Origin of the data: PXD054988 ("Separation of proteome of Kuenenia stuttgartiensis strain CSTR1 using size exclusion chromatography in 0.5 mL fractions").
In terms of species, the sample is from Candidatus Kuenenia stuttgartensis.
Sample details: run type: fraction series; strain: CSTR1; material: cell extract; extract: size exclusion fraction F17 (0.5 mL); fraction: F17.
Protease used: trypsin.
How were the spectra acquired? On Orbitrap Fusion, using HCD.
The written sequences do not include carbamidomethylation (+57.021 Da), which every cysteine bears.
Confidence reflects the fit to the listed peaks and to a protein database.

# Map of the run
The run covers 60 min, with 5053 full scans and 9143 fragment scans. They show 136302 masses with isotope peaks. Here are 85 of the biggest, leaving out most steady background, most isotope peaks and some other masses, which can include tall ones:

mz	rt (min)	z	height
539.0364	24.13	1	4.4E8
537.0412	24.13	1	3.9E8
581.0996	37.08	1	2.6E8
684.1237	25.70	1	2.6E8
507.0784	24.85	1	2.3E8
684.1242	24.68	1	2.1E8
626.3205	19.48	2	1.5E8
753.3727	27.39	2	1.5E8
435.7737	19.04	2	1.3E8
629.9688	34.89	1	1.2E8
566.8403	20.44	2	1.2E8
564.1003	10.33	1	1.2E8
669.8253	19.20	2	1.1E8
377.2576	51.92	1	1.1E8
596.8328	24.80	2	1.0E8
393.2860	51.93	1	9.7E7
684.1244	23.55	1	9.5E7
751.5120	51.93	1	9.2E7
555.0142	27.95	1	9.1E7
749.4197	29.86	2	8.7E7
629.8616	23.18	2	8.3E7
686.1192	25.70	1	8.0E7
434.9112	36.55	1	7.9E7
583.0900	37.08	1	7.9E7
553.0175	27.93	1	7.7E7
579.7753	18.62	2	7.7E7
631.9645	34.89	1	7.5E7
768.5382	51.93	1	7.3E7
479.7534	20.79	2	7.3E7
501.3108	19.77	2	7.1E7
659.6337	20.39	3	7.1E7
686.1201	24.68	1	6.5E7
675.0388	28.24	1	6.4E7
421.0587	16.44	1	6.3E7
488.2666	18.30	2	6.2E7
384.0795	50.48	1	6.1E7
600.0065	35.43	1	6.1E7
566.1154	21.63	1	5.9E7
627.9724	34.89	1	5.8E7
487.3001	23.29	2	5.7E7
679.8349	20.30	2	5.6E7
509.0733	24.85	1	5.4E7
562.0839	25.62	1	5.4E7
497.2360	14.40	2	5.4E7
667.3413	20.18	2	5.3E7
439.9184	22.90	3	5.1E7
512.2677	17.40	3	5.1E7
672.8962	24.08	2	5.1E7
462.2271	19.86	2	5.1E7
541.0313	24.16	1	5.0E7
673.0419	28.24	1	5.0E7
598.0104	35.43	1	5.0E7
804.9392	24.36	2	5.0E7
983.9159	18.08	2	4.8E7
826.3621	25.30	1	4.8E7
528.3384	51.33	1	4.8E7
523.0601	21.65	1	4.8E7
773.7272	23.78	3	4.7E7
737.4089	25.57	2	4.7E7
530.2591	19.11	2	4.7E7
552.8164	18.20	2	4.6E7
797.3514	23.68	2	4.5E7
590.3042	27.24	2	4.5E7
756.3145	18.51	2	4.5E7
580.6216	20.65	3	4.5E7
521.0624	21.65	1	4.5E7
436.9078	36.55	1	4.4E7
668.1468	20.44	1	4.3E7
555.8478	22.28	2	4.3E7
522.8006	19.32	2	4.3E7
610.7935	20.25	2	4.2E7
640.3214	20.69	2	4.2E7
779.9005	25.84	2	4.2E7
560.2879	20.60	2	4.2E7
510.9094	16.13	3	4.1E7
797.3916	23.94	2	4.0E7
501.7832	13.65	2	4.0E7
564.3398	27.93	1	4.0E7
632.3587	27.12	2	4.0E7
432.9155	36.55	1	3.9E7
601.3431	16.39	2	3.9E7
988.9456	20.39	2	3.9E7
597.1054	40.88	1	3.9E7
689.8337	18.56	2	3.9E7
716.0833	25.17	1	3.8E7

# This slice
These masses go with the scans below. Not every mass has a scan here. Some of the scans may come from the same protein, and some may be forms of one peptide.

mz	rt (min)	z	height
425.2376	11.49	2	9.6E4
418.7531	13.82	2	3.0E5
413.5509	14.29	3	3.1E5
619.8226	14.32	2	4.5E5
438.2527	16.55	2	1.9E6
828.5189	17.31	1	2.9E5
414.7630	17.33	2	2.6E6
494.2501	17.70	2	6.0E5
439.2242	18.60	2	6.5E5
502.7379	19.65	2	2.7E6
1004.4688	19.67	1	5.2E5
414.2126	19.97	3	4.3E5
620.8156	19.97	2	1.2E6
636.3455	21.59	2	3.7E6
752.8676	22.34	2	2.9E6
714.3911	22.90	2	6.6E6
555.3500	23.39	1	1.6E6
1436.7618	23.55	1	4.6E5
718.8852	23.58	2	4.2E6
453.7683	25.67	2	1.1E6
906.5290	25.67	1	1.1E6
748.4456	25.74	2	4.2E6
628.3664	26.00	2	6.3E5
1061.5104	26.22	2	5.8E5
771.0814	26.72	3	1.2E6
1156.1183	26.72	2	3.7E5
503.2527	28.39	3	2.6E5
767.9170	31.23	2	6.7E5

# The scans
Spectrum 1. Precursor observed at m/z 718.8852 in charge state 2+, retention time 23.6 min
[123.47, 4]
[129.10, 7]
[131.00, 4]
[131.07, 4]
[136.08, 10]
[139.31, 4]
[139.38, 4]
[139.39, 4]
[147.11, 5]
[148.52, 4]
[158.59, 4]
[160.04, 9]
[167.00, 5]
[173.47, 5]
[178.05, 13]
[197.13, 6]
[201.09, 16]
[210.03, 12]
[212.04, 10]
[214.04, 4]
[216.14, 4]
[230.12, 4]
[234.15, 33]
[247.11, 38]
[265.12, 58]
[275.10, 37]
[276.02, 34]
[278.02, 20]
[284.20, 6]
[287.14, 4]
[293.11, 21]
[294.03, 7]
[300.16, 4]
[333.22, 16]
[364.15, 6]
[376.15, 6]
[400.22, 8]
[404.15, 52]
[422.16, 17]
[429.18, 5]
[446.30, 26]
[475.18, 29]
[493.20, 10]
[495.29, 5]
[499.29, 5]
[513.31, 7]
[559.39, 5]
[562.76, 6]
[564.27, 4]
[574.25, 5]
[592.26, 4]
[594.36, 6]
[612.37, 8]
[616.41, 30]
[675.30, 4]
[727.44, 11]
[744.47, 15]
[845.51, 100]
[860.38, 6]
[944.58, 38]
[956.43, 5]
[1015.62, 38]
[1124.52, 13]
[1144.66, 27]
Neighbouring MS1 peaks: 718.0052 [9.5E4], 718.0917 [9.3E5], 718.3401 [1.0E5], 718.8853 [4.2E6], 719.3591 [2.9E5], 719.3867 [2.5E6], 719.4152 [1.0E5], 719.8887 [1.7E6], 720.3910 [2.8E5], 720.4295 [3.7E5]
Assigned peaks: y1 at 147.11, y2 at 234.15, y3 at 333.22, y4 at 446.30, y5 at 559.39, y6 at 616.41, y7 at 744.47, y8 at 845.51, y9 at 944.58, y10 at 1015.62, y11 at 1144.66, b2 at 293.11, b3 at 422.16, b4 at 493.20, b5 at 592.26, y1-H2O at 129.10, y2-H2O at 216.14, y7-NH3 at 727.44, b2-H2O at 275.10, b3-H2O at 404.15, b4-H2O at 475.18, b5-H2O at 574.25, b6-H2O at 675.30, b8-H2O at 860.38, a2 at 265.12, a5 at 564.27, int EA at 201.09, int TQ at 230.12, int GIL at 284.20, int TQG at 287.14, int EAV at 300.16, int YEA at 364.15, int AVTQ at 400.22, immonium Y at 136.08
Potential peptides:
  EYEAVTQGILVSK, near certain, 99%

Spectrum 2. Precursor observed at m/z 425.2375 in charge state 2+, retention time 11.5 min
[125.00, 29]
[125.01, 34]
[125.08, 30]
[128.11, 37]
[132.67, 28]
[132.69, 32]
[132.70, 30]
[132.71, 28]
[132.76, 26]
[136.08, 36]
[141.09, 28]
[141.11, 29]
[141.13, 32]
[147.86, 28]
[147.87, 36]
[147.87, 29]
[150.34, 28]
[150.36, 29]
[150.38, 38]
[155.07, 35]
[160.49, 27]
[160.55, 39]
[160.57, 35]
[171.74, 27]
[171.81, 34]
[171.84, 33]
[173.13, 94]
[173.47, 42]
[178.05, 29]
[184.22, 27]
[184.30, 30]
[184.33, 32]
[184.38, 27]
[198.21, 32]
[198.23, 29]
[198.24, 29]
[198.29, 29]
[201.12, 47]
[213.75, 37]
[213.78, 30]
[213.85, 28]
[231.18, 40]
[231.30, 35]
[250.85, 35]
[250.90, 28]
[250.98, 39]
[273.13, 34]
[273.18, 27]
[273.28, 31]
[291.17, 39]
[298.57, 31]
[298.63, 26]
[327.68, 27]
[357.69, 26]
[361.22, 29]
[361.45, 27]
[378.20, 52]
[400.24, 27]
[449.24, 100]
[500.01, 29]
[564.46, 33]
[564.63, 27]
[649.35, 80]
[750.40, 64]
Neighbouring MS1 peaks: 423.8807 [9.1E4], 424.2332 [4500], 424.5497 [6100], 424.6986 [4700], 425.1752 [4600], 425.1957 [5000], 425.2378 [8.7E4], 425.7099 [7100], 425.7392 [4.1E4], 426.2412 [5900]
Assigned peaks: y3 at 291.17, y4 at 378.20, y5 at 449.24, y7 at 649.35, y8 at 750.40, b2 at 201.12, a2 at 173.13
Potential peptides:
  VTSIASSGK, near certain, 99%

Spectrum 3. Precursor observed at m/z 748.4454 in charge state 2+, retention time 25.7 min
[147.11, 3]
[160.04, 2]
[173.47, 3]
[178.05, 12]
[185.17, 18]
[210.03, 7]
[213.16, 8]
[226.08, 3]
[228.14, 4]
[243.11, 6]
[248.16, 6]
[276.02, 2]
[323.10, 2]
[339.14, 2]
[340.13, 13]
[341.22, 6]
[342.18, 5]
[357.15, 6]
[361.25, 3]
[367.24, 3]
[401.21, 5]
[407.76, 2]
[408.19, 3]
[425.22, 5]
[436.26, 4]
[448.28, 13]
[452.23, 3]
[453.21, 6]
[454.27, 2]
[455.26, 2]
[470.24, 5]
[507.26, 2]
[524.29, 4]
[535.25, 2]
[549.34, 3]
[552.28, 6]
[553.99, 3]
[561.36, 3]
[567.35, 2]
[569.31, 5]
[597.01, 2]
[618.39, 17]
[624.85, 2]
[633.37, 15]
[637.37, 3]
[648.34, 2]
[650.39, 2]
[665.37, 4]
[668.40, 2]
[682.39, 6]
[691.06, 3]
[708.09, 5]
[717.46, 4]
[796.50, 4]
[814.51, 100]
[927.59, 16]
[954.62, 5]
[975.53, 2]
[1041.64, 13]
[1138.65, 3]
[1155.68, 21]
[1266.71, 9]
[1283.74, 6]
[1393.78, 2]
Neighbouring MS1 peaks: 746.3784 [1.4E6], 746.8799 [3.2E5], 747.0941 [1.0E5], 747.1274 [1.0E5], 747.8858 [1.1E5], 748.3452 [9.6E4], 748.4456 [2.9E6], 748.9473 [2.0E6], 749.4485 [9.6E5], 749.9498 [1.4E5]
Assigned peaks: y1 at 147.11, y2 at 248.16, y3 at 361.25, y4 at 448.28, y5 at 561.36, y6 at 618.39, y7 at 717.46, y8 at 814.51, y8++ at 407.76, y9 at 927.59, y10 at 1041.64, y11 at 1155.68, y12 at 1283.74, b2 at 213.16, b3 at 341.22, b4 at 455.26, b5 at 569.31, b6 at 682.39, y8-H2O at 796.50, y11-NH3 at 1138.65, y12-NH3 at 1266.71, y12-H2O++ at 633.37, b5-NH3 at 552.28, b6-NH3 at 665.37, a2 at 185.17, int VQ at 228.14, int QN at 243.11, int VQN at 342.18, int QNN at 357.15, int LPVG at 367.24, int PVGLS at 454.27, int QNNL at 470.24, int PVGLSL at 567.35
Potential peptides:
  LVQNNLPVGLSLTK, near certain, 99%

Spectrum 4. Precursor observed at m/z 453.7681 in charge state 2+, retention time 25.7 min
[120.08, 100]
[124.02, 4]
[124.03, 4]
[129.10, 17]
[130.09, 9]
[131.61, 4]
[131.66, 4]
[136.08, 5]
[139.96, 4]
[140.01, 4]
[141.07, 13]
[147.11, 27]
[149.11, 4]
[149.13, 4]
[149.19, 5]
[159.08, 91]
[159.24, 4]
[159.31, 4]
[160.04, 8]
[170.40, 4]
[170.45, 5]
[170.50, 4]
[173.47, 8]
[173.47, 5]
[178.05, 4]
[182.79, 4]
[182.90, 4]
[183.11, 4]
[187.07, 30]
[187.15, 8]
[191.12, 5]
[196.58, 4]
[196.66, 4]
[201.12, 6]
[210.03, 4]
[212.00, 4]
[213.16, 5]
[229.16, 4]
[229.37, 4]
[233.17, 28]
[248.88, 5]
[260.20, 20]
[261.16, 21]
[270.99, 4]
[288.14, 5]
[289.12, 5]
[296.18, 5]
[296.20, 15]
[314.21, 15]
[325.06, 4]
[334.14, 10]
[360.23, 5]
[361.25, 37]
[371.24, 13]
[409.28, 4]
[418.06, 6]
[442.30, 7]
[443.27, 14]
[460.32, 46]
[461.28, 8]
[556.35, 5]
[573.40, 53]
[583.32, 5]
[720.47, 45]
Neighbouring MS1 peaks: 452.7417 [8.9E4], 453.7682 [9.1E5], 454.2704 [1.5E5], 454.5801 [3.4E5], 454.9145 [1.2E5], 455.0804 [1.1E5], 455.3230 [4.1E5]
Assigned peaks: y1 at 147.11, y2 at 260.20, y3 at 361.25, y4 at 460.32, y5 at 573.40, y6 at 720.47, b2 at 187.07, b3 at 334.14, y1-H2O at 129.10, y1-NH3 at 130.09, y4-H2O at 442.30, a2 at 159.08, int VT-H2O at 183.11, int VT at 201.12, int LV at 213.16, int FL-CO at 233.17, int FL at 261.16, int LVT-H2O at 296.20, int LVT at 314.21, int FLV at 360.23, int FLVT at 461.28, immonium F at 120.08
Potential peptides:
  DAFLVTIK, near certain, 99%

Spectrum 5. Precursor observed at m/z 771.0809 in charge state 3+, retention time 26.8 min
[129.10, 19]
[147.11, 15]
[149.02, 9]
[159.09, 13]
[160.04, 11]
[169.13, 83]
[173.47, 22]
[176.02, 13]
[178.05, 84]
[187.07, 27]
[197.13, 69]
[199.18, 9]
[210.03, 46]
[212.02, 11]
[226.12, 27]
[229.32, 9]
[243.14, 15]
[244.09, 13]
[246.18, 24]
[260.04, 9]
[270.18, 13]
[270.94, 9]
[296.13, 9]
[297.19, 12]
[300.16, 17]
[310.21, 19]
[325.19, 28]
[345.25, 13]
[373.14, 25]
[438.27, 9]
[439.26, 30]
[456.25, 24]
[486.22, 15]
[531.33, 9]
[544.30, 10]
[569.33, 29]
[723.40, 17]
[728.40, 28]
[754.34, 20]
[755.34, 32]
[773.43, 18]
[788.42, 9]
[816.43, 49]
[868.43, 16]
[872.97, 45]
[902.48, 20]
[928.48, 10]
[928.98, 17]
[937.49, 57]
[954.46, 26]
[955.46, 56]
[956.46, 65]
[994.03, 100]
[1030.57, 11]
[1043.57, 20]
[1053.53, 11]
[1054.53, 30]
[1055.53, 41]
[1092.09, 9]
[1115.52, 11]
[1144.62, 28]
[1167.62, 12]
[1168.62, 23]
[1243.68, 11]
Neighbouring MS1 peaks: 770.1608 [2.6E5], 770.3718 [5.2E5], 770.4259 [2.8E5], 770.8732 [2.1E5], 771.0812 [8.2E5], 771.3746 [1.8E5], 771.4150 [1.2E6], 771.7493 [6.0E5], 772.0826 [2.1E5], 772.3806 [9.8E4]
Assigned peaks: y1 at 147.11, y2 at 246.18, y3 at 345.25, y4 at 531.33, y7 at 773.43, y8 at 902.48, y9 at 1030.57, y10 at 1144.62, y11 at 1243.68, y13++ at 723.40, y15++ at 816.43, y16++ at 872.97, y17++ at 937.49, y18++ at 994.03, y19++ at 1043.57, y20++ at 1092.09, y20+++ at 728.40, b3 at 226.12, b4 at 325.19, b5 at 438.27, y1-H2O at 129.10, y17-H2O++ at 928.48, y17-NH3++ at 928.98, a4 at 297.19, int ELG at 300.16, int PVI at 310.21, int PVIE at 439.26, immonium W at 159.09
Potential peptides:
  GAPVIELGETTVNKEGNAWVVK, near certain, 99%
Likely interfering peptide: DAGELVSLGEYTER (2+), giving b2 at 187.07, b3 at 244.09, b4 at 373.14, b5 at 486.22, y6 at 754.34, y8 at 954.46, y9 at 1053.53

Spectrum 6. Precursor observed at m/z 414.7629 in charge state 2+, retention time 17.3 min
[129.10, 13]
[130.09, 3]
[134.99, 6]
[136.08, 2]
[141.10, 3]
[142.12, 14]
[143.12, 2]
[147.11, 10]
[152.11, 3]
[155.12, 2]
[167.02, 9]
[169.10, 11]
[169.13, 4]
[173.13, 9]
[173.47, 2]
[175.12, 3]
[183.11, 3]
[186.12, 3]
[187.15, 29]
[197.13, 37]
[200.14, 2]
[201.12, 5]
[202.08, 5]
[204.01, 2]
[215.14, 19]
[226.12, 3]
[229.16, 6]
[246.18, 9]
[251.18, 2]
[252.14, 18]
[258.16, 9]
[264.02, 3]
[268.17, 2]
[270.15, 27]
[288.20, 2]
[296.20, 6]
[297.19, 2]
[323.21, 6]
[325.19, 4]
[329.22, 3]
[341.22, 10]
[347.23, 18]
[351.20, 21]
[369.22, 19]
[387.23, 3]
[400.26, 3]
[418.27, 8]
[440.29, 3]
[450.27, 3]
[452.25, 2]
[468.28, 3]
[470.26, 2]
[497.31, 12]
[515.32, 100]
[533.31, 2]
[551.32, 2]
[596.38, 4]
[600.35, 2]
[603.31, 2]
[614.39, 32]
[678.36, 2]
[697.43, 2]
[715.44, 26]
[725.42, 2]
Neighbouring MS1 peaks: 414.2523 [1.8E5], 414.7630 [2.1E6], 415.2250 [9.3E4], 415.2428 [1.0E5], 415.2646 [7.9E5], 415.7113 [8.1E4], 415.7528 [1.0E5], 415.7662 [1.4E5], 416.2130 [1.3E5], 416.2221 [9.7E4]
Assigned peaks: y1 at 147.11, y2 at 246.18, y3 at 347.23, y4 at 418.27, y5 at 515.32, y5++ at 258.16, y6 at 614.39, y7 at 715.44, b2 at 215.14, y1-H2O at 129.10, y1-NH3 at 130.09, y2-NH3 at 229.16, y3-H2O at 329.22, y4-H2O at 400.26, y4-NH3++ at 201.12, y5-H2O at 497.31, y6-H2O at 596.38, y7-H2O at 697.43, b2-H2O at 197.13, b3-H2O at 296.20, a2 at 187.15, int PA-CO at 141.10, int PA at 169.10, int PAT-H2O at 252.14, int VPA at 268.17, int PAT at 270.15, int TVPA at 369.22
Potential peptides:
  ITVPATVK, near certain, 99%

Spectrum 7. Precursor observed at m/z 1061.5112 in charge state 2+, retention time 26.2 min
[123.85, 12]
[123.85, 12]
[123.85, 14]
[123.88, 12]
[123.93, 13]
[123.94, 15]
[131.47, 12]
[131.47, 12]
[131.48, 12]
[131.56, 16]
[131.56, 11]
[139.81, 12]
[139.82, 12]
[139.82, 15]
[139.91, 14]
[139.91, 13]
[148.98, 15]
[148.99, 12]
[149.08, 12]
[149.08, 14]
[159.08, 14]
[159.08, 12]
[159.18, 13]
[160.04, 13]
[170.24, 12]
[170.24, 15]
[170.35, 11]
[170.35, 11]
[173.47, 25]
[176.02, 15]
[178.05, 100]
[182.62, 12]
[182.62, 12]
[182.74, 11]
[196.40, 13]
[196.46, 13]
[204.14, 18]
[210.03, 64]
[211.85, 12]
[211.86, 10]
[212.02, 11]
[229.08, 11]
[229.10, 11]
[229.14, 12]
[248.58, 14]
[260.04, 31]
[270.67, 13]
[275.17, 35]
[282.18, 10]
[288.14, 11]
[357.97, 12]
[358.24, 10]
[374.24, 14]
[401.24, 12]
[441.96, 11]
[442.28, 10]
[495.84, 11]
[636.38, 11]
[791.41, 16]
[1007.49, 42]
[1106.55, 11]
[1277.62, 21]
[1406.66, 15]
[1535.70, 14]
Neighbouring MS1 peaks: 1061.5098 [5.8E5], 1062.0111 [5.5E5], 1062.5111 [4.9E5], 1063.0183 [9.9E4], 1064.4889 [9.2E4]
Assigned peaks: y2 at 204.14, y3 at 275.17, y4 at 374.24, y8 at 791.41, y10 at 1007.49, y11 at 1106.55, y13 at 1277.62, y14 at 1406.66, y15 at 1535.70, b4 at 401.24, b3-H2O at 282.18
Potential peptides:
  VSITWEEGNVSEGCSLVAGK, near certain, 99%

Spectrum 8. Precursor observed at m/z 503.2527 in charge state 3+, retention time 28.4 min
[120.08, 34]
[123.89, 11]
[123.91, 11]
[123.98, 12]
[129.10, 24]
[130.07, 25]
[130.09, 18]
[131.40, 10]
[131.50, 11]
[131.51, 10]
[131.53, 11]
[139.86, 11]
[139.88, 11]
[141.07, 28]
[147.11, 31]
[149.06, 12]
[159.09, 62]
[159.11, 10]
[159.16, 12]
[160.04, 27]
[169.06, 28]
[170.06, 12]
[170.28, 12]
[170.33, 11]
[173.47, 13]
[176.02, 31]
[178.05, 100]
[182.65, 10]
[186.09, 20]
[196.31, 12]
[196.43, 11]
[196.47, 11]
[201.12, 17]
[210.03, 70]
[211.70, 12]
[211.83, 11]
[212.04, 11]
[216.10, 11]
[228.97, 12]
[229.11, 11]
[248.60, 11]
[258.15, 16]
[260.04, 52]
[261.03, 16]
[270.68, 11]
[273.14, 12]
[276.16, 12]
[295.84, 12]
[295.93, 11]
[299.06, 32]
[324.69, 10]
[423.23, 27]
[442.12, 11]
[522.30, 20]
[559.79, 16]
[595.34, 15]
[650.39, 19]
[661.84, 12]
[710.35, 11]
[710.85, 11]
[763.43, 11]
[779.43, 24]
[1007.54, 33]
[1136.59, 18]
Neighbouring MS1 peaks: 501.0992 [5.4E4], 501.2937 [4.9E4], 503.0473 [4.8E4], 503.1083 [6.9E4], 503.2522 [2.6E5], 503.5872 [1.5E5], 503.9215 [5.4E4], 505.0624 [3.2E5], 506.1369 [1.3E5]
Assigned peaks: y1 at 147.11, y2 at 276.16, y3 at 423.23, y4 at 522.30, y5 at 650.39, y6 at 779.43, y8 at 1007.54, y9 at 1136.59, y10++ at 661.84, b2 at 186.09, y1-H2O at 129.10, y1-NH3 at 130.09, y2-H2O at 258.15, y9-H2O++ at 559.79, y11-NH3++ at 710.35, b2-NH3 at 169.06, immonium F at 120.08, immonium W at 159.09, y11-NH3++ 13C at 710.85
Potential peptides:
  ANWEDIEKVFEK, near certain, 99%

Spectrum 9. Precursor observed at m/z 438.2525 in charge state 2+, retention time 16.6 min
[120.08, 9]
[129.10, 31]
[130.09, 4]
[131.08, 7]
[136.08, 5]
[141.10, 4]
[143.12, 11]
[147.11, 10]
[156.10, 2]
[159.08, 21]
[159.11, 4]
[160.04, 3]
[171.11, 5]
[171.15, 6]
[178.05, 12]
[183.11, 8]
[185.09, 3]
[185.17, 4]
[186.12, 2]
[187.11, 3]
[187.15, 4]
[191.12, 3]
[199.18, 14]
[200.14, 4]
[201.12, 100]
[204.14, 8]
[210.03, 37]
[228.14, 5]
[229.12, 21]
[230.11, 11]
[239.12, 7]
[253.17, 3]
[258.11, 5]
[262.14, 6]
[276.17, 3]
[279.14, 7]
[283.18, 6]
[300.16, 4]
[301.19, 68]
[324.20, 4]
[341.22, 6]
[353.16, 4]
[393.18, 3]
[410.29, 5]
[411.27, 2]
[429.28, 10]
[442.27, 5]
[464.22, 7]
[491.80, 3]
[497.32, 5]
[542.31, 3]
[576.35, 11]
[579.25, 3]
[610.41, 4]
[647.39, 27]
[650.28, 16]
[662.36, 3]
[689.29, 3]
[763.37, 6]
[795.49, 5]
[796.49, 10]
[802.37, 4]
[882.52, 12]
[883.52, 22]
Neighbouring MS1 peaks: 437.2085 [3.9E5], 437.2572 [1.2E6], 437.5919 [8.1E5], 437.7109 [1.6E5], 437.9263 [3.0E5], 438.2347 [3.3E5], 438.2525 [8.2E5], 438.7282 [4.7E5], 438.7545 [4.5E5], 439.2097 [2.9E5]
Assigned peaks: y1 at 147.11, y2 at 204.14, y3 at 301.19, y4 at 429.28, y5 at 576.35, y6 at 647.39, y6++ at 324.20, b2 at 229.12, b3 at 300.16, y1-H2O at 129.10, y1-NH3 at 130.09, y2-H2O at 186.12, y2-NH3 at 187.11, y3-H2O at 283.18, y4-H2O at 411.27, a2 at 201.12, int FK at 276.17, immonium F at 120.08
Potential peptides:
  DLAFKPGK, near certain, 99%

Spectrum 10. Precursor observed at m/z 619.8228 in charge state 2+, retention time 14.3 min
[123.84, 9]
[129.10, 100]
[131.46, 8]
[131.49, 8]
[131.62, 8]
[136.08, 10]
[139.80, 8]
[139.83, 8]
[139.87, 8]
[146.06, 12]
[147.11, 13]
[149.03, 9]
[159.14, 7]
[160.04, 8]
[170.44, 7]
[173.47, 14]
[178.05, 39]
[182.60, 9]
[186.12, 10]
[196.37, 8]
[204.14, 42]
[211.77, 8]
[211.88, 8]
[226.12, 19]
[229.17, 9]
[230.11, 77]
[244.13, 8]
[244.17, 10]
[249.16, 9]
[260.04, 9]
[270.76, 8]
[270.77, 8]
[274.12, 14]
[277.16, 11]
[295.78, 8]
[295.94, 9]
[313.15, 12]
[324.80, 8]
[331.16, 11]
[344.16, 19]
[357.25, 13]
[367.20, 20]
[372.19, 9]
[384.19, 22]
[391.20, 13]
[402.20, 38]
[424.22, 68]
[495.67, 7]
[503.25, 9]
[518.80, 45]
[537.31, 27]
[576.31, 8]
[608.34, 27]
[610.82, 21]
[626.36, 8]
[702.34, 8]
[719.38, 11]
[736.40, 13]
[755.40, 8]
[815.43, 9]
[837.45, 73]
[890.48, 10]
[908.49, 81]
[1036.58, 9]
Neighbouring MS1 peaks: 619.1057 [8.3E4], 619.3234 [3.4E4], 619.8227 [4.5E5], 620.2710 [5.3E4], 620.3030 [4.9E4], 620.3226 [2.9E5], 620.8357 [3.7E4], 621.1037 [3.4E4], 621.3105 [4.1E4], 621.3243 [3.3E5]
Assigned peaks: y1 at 147.11, y2 at 204.14, y3 at 367.20, y4 at 424.22, y5 at 537.31, y6 at 608.34, y7 at 736.40, y8 at 837.45, y9 at 908.49, y10 at 1036.58, y10++ at 518.80, y11++ at 576.31, b3 at 331.16, b4 at 402.20, b5 at 503.25, b7 at 702.34, b8 at 815.43, y1-H2O at 129.10, y2-H2O at 186.12, y7-NH3 at 719.38, y9-H2O at 890.48, b3-H2O at 313.15, b4-H2O at 384.19, parent-H2O++ at 610.82, int TQ at 230.11, int DK at 244.13, int ATQA at 372.19, int IGYG at 391.20, immonium Y at 136.08
Potential peptides:
  SDKATQAIGYGK, near certain, 99%

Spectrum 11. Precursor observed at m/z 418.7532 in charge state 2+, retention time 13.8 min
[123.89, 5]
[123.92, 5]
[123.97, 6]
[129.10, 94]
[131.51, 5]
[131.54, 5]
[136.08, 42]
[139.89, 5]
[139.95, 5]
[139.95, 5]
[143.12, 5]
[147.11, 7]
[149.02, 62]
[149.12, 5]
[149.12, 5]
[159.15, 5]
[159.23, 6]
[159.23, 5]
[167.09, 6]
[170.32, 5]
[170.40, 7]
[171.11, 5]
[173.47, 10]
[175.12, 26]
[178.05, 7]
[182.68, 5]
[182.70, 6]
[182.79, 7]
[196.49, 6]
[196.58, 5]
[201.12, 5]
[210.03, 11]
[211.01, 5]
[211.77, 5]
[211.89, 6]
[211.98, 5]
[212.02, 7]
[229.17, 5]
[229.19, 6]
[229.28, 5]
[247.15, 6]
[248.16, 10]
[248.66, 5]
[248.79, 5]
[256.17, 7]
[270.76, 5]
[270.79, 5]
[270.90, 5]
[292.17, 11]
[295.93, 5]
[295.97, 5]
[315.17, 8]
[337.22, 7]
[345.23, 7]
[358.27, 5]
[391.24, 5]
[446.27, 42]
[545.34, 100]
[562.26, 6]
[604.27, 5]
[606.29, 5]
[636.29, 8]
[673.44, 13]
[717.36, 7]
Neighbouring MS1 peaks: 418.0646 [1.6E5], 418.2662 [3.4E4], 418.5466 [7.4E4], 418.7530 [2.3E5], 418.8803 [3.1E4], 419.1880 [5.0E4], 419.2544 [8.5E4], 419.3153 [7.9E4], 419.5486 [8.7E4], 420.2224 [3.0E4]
Assigned peaks: y1 at 175.12, y3 at 345.23, y4 at 446.27, y5 at 545.34, y6 at 673.44, y6++ at 337.22, b2 at 292.17, b3 at 391.24, immonium Y at 136.08
Potential peptides:
  YKVTAVR, very likely, 95%

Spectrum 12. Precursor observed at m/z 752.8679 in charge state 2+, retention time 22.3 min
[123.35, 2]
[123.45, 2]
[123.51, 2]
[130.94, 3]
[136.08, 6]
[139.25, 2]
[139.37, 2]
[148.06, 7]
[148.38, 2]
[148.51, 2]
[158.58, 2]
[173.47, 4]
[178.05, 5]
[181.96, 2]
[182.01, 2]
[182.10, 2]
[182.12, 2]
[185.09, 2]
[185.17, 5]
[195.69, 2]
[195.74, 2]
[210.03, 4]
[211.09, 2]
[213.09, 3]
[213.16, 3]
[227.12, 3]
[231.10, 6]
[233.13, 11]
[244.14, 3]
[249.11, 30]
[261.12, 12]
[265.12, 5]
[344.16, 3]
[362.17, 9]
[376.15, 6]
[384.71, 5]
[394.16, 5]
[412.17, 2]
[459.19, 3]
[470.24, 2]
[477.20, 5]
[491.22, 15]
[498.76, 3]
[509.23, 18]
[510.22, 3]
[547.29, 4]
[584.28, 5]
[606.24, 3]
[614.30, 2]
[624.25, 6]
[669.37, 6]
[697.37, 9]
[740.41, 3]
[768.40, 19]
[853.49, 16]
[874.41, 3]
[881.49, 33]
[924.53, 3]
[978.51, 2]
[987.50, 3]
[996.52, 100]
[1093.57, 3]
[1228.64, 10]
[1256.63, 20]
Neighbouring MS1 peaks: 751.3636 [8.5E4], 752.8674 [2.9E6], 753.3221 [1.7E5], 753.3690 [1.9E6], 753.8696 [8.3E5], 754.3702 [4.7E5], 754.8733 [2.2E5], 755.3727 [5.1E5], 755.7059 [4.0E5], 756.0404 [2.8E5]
Assigned peaks: y1 at 148.06, y2 at 249.11, y3 at 412.17, y4 at 509.23, y5 at 624.25, b2 at 244.14, b4 at 470.24, b5 at 584.28, b6 at 697.37, b7 at 768.40, b7++ at 384.71, b8 at 881.49, b9 at 996.52, b9++ at 498.76, b10 at 1093.57, b10++ at 547.29, b11 at 1256.63, y2-H2O at 231.10, y3-H2O at 394.16, y4-H2O at 491.22, y5-H2O at 606.24, b2-NH3 at 227.12, b9-H2O at 978.51, a6 at 669.37, a7 at 740.41, a8 at 853.49, a11 at 1228.64, int DP-CO at 185.09, int DP at 213.09, int PY-CO at 233.13, int PY at 261.12, int YT at 265.12, int PYT-H2O at 344.16, int PYT at 362.17, int DPY at 376.15, int DPYT at 477.20, immonium Y at 136.08
Potential peptides:
  SRPENIAIDPYTE, near certain, 99%

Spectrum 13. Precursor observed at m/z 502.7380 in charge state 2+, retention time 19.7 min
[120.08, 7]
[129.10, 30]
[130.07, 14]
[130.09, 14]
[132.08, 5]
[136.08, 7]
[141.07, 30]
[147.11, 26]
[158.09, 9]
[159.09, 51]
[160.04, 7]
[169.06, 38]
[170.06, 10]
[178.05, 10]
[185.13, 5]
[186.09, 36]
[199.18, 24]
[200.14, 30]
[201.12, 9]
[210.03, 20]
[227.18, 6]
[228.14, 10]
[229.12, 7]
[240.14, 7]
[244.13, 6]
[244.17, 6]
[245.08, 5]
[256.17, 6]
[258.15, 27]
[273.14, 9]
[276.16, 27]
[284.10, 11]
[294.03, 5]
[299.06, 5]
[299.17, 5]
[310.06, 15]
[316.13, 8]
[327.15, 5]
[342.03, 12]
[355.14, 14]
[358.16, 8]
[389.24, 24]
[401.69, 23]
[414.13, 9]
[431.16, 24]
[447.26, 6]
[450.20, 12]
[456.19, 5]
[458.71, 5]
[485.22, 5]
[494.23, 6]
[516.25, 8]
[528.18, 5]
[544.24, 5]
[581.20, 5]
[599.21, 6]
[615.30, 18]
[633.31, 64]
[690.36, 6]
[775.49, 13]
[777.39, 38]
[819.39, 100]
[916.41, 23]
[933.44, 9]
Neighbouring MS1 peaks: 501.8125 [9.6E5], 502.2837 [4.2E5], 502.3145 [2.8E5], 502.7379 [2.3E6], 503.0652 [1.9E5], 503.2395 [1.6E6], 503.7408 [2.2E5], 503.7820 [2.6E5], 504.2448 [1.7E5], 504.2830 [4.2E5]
Against scan 8, this peptide measures about 503.27 Da lighter. The peaks in common include that scan's b2, y1 and y2. Moved by the same mass: that scan's y9 to 633.31 (y5 here).
Assigned peaks: y1 at 147.11, y2 at 276.16, y3 at 389.24, y5 at 633.31, y6 at 819.39, y7 at 933.44, b2 at 186.09, y1-H2O at 129.10, y1-NH3 at 130.09, y2-H2O at 258.15, y5-H2O at 615.30, y6-NH3++ at 401.69, y7-NH3 at 916.41, y7-NH3++ at 458.71, b2-NH3 at 169.06, b3-NH3 at 355.14, b5-NH3 at 599.21, a2 at 158.09, parent-NH3++ at 494.23, int DI-CO at 201.12, int DI at 229.12, int ED at 245.08, int WE at 316.13, int EDI at 358.16, int WED at 431.16, int WEDI at 544.24, immonium W at 159.09
Potential peptides:
  ANWEDIEK, near certain, 99%

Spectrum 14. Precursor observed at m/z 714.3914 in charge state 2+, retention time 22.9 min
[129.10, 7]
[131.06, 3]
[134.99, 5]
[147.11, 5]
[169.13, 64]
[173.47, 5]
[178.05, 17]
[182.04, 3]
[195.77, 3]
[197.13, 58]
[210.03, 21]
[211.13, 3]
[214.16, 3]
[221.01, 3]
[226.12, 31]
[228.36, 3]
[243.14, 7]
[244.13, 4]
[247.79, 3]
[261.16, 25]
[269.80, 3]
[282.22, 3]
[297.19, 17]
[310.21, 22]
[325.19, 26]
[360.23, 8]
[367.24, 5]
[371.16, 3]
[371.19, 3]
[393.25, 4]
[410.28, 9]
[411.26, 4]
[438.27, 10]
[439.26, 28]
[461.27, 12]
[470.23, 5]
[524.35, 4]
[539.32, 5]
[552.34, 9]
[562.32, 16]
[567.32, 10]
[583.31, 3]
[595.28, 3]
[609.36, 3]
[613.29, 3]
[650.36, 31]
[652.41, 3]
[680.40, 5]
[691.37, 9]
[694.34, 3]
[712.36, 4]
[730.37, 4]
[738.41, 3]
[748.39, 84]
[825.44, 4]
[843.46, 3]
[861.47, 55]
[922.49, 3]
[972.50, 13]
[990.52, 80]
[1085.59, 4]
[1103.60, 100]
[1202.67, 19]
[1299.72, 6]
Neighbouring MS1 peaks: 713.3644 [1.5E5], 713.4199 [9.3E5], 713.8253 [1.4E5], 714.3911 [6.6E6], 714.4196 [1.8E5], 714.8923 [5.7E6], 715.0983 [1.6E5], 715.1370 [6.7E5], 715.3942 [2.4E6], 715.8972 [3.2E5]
Compared with scan 5, this peptide measures about 883.45 Da lighter. Shared peaks include that scan's b3, b4, b5 and y1. Shifted by that mass, divided by the ion's charge: scan 5's y10 to 261.16 (y2 here), y11 to 360.23 (y3 here), y20++ to 650.36 (y12++ here).
Assigned peaks: y1 at 147.11, y2 at 261.16, y3 at 360.23, y4 at 461.27, y5 at 562.32, y6 at 691.37, y7 at 748.39, y8 at 861.47, y9 at 990.52, y10 at 1103.60, y11 at 1202.67, y12 at 1299.72, y12++ at 650.36, b3 at 226.12, b4 at 325.19, b5 at 438.27, b6 at 567.32, b7 at 680.40, y1-H2O at 129.10, y2-NH3 at 244.13, y7-H2O at 730.37, y8-H2O at 843.46, y9-H2O at 972.50, y10-H2O at 1085.59, a4 at 297.19, a5 at 410.28, a6 at 539.32, a7 at 652.41, int PV-CO at 169.13, int PV at 197.13, int IE at 243.14, int PVI at 310.21, int PVIE at 439.26, int PVIEL at 552.34, int PVIELG at 609.36
Potential peptides:
  GAPVIELGETTVNK, near certain, 99%

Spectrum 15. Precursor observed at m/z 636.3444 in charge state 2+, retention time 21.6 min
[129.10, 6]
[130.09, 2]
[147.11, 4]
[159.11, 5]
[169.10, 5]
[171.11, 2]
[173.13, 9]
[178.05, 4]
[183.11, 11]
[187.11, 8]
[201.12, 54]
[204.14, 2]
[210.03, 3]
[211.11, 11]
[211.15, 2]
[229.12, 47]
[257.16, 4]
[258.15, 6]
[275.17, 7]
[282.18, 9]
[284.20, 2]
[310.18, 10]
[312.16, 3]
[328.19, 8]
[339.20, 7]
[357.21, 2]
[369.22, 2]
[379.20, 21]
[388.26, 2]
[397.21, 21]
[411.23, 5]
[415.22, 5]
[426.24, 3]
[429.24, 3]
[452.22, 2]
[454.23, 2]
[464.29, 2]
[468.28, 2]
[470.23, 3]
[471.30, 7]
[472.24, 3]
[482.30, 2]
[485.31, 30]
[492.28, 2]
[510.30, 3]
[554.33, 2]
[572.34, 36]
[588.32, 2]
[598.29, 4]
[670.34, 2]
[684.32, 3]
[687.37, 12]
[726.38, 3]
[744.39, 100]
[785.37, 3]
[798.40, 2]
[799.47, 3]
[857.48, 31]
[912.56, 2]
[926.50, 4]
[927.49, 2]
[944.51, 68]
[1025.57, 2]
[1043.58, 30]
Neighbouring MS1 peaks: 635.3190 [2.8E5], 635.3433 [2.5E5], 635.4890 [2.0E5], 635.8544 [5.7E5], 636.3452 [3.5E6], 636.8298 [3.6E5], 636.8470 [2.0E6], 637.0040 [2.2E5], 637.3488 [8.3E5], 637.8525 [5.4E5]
Assigned peaks: y1 at 147.11, y2 at 275.17, y3 at 388.26, y4 at 485.31, y5 at 572.34, y6 at 687.37, y7 at 744.39, y8 at 857.48, y8++ at 429.24, y9 at 944.51, y10 at 1043.58, b2 at 229.12, b3 at 328.19, b4 at 415.22, y1-H2O at 129.10, y1-NH3 at 130.09, y2-H2O at 257.16, y2-NH3 at 258.15, y4-NH3 at 468.28, y5-H2O at 554.33, y6-NH3 at 670.34, y7-H2O at 726.38, y9-H2O at 926.50, y9-NH3 at 927.49, y10-H2O at 1025.57, b2-H2O at 211.11, b3-H2O at 310.18, b4-H2O at 397.21, b5-H2O at 510.30, a2 at 201.12, int VS-CO at 159.11, int VS-H2O at 169.10, int IG at 171.11, int VS at 187.11, int PL at 211.15, int PLQ at 339.20, int VSIG at 357.21, int SPLQ at 426.24
Potential peptides:
  EVVSIGDSPLQK, near certain, 99%
Likely interfering peptide: DDKLTNIPGIGK (2+), giving y2 at 204.14, y5 at 471.30, b4 at 472.24, y8 at 799.47, y9 at 912.56

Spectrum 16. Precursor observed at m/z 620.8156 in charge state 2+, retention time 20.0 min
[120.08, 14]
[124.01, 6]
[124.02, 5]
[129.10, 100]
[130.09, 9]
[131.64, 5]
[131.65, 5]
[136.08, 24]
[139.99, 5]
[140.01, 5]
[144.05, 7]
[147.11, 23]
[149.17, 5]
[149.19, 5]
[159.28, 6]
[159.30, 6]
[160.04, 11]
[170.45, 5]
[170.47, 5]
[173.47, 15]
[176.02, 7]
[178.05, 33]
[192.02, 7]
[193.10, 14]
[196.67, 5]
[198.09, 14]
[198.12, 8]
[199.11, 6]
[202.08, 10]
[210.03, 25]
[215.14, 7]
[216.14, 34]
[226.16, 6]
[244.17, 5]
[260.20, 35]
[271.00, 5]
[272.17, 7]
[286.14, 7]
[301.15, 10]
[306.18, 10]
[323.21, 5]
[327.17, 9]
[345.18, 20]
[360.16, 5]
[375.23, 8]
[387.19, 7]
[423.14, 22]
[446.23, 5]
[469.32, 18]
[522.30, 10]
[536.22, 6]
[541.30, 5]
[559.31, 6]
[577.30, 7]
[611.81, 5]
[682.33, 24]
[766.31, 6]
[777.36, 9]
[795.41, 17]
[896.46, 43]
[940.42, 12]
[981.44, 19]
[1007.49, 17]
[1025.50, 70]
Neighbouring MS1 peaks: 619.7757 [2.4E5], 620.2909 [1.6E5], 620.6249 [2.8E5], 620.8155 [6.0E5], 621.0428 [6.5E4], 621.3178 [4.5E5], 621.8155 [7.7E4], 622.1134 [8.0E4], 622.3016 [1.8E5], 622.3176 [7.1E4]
Assigned peaks: y1 at 147.11, y2 at 260.20, y3 at 375.23, y4 at 522.30, y5 at 682.33, y6 at 795.41, y7 at 896.46, y8 at 1025.50, y9++ at 577.30, b2 at 216.14, b3 at 345.18, b4 at 446.23, b5 at 559.31, b8 at 981.44, y1-H2O at 129.10, y1-NH3 at 130.09, y8-H2O at 1007.49, b2-H2O at 198.12, b2-NH3 at 199.11, b3-H2O at 327.17, b5-H2O at 541.30, parent-H2O++ at 611.81, int TI at 215.14, int CFD at 423.14, int ICFD at 536.22, immonium F at 120.08
Potential peptides:
  SKETICFDIK, near certain, 99%

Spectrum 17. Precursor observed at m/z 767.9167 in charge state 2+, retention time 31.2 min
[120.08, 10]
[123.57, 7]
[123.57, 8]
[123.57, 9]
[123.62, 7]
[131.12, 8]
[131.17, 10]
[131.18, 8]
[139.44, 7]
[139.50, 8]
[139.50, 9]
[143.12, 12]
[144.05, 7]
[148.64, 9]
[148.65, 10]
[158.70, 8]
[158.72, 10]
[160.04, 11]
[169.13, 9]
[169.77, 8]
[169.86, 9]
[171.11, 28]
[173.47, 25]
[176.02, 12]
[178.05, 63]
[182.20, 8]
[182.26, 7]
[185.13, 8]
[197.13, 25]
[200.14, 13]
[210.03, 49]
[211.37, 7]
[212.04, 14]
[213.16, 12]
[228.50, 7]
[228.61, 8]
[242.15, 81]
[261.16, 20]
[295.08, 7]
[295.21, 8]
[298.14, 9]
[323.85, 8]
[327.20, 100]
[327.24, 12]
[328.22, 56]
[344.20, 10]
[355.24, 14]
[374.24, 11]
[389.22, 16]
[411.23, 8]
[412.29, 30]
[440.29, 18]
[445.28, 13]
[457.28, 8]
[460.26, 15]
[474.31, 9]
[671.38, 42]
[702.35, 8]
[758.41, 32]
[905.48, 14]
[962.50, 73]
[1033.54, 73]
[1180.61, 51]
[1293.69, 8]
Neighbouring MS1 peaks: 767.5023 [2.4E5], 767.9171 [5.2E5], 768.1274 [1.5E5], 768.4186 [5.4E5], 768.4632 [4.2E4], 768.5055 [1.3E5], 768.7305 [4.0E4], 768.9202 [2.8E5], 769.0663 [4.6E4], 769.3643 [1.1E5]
Assigned peaks: y2 at 261.16, y3 at 374.24, y4 at 445.28, y6 at 671.38, y7 at 758.41, y8 at 905.48, y9 at 962.50, y10 at 1033.54, y11 at 1180.61, y12 at 1293.69, b2 at 171.11, b3 at 242.15, b4 at 355.24, a2 at 143.12, a4 at 327.24, int PEA at 298.14, int LFAG at 389.22, int PEAI at 411.23, immonium F at 120.08
Potential peptides:
  GIALFAGFSPEAINK, near certain, 99%

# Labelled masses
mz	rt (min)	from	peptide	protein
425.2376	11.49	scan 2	VTSIASSGK	Peptidase M1 membrane alanine aminopeptidase domain-containing protein (Q1PVE4)
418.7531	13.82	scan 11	YKVTAVR	Peptidase M1 membrane alanine aminopeptidase domain-containing protein (Q1PVE4)
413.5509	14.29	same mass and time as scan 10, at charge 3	SDKATQAIGYGK	Peptidase M1 membrane alanine aminopeptidase domain-containing protein (Q1PVE4)
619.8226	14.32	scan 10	SDKATQAIGYGK	Peptidase M1 membrane alanine aminopeptidase domain-containing protein (Q1PVE4)
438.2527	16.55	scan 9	DLAFKPGK	Peptidase M1 membrane alanine aminopeptidase domain-containing protein (Q1PVE4)
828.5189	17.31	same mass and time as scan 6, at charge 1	ITVPATVK	Peptidase M1 membrane alanine aminopeptidase domain-containing protein (Q1PVE4)
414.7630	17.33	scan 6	ITVPATVK	Peptidase M1 membrane alanine aminopeptidase domain-containing protein (Q1PVE4)
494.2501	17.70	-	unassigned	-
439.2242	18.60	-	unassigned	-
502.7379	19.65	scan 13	ANWEDIEK	Peptidase M1 membrane alanine aminopeptidase domain-containing protein (Q1PVE4)
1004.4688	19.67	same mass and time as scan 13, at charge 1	ANWEDIEK	Peptidase M1 membrane alanine aminopeptidase domain-containing protein (Q1PVE4)
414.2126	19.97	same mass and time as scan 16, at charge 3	SKETICFDIK	Peptidase M1 membrane alanine aminopeptidase domain-containing protein (Q1PVE4)
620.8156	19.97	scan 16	SKETICFDIK	Peptidase M1 membrane alanine aminopeptidase domain-containing protein (Q1PVE4)
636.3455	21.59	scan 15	EVVSIGDSPLQK	Peptidase M1 membrane alanine aminopeptidase domain-containing protein (Q1PVE4)
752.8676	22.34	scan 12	SRPENIAIDPYTE	Peptidase M1 membrane alanine aminopeptidase domain-containing protein (Q1PVE4)
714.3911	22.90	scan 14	GAPVIELGETTVNK	Peptidase M1 membrane alanine aminopeptidase domain-containing protein (Q1PVE4)
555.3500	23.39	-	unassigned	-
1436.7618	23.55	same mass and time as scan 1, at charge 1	EYEAVTQGILVSK	Peptidase M1 membrane alanine aminopeptidase domain-containing protein (Q1PVE4)
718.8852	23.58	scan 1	EYEAVTQGILVSK	Peptidase M1 membrane alanine aminopeptidase domain-containing protein (Q1PVE4)
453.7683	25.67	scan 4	DAFLVTIK	Peptidase M1 membrane alanine aminopeptidase domain-containing protein (Q1PVE4)
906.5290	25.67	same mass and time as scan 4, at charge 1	DAFLVTIK	Peptidase M1 membrane alanine aminopeptidase domain-containing protein (Q1PVE4)
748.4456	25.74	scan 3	LVQNNLPVGLSLTK	Peptidase M1 membrane alanine aminopeptidase domain-containing protein (Q1PVE4)
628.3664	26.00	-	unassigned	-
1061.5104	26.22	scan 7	VSITWEEGNVSEGCSLVAGK	Peptidase M1 membrane alanine aminopeptidase domain-containing protein (Q1PVE4)
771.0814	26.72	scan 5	GAPVIELGETTVNKEGNAWVVK	Peptidase M1 membrane alanine aminopeptidase domain-containing protein (Q1PVE4)
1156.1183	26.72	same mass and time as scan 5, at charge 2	GAPVIELGETTVNKEGNAWVVK	Peptidase M1 membrane alanine aminopeptidase domain-containing protein (Q1PVE4)
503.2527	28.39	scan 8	ANWEDIEKVFEK	Peptidase M1 membrane alanine aminopeptidase domain-containing protein (Q1PVE4)
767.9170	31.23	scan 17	GIALFAGFSPEAINK	Peptidase M1 membrane alanine aminopeptidase domain-containing protein (Q1PVE4)

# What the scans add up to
- Scans 1, 2, 3, 4, 5, 6, 7, 8, 9, 10, 11, 12, 13, 14, 15, 16 and 17: 17 peptides of Peptidase M1 membrane alanine aminopeptidase domain-containing protein (KsCSTR_49530, Q1PVE4, Kuenenia stuttgartiensis). These scans cover residues 77-93, 102-119, 176-188, 195-221, 373-384, 417-428, 446-467, 512-524, 606-619, 634-641, 649-663 and 688-699 of its 702 residues.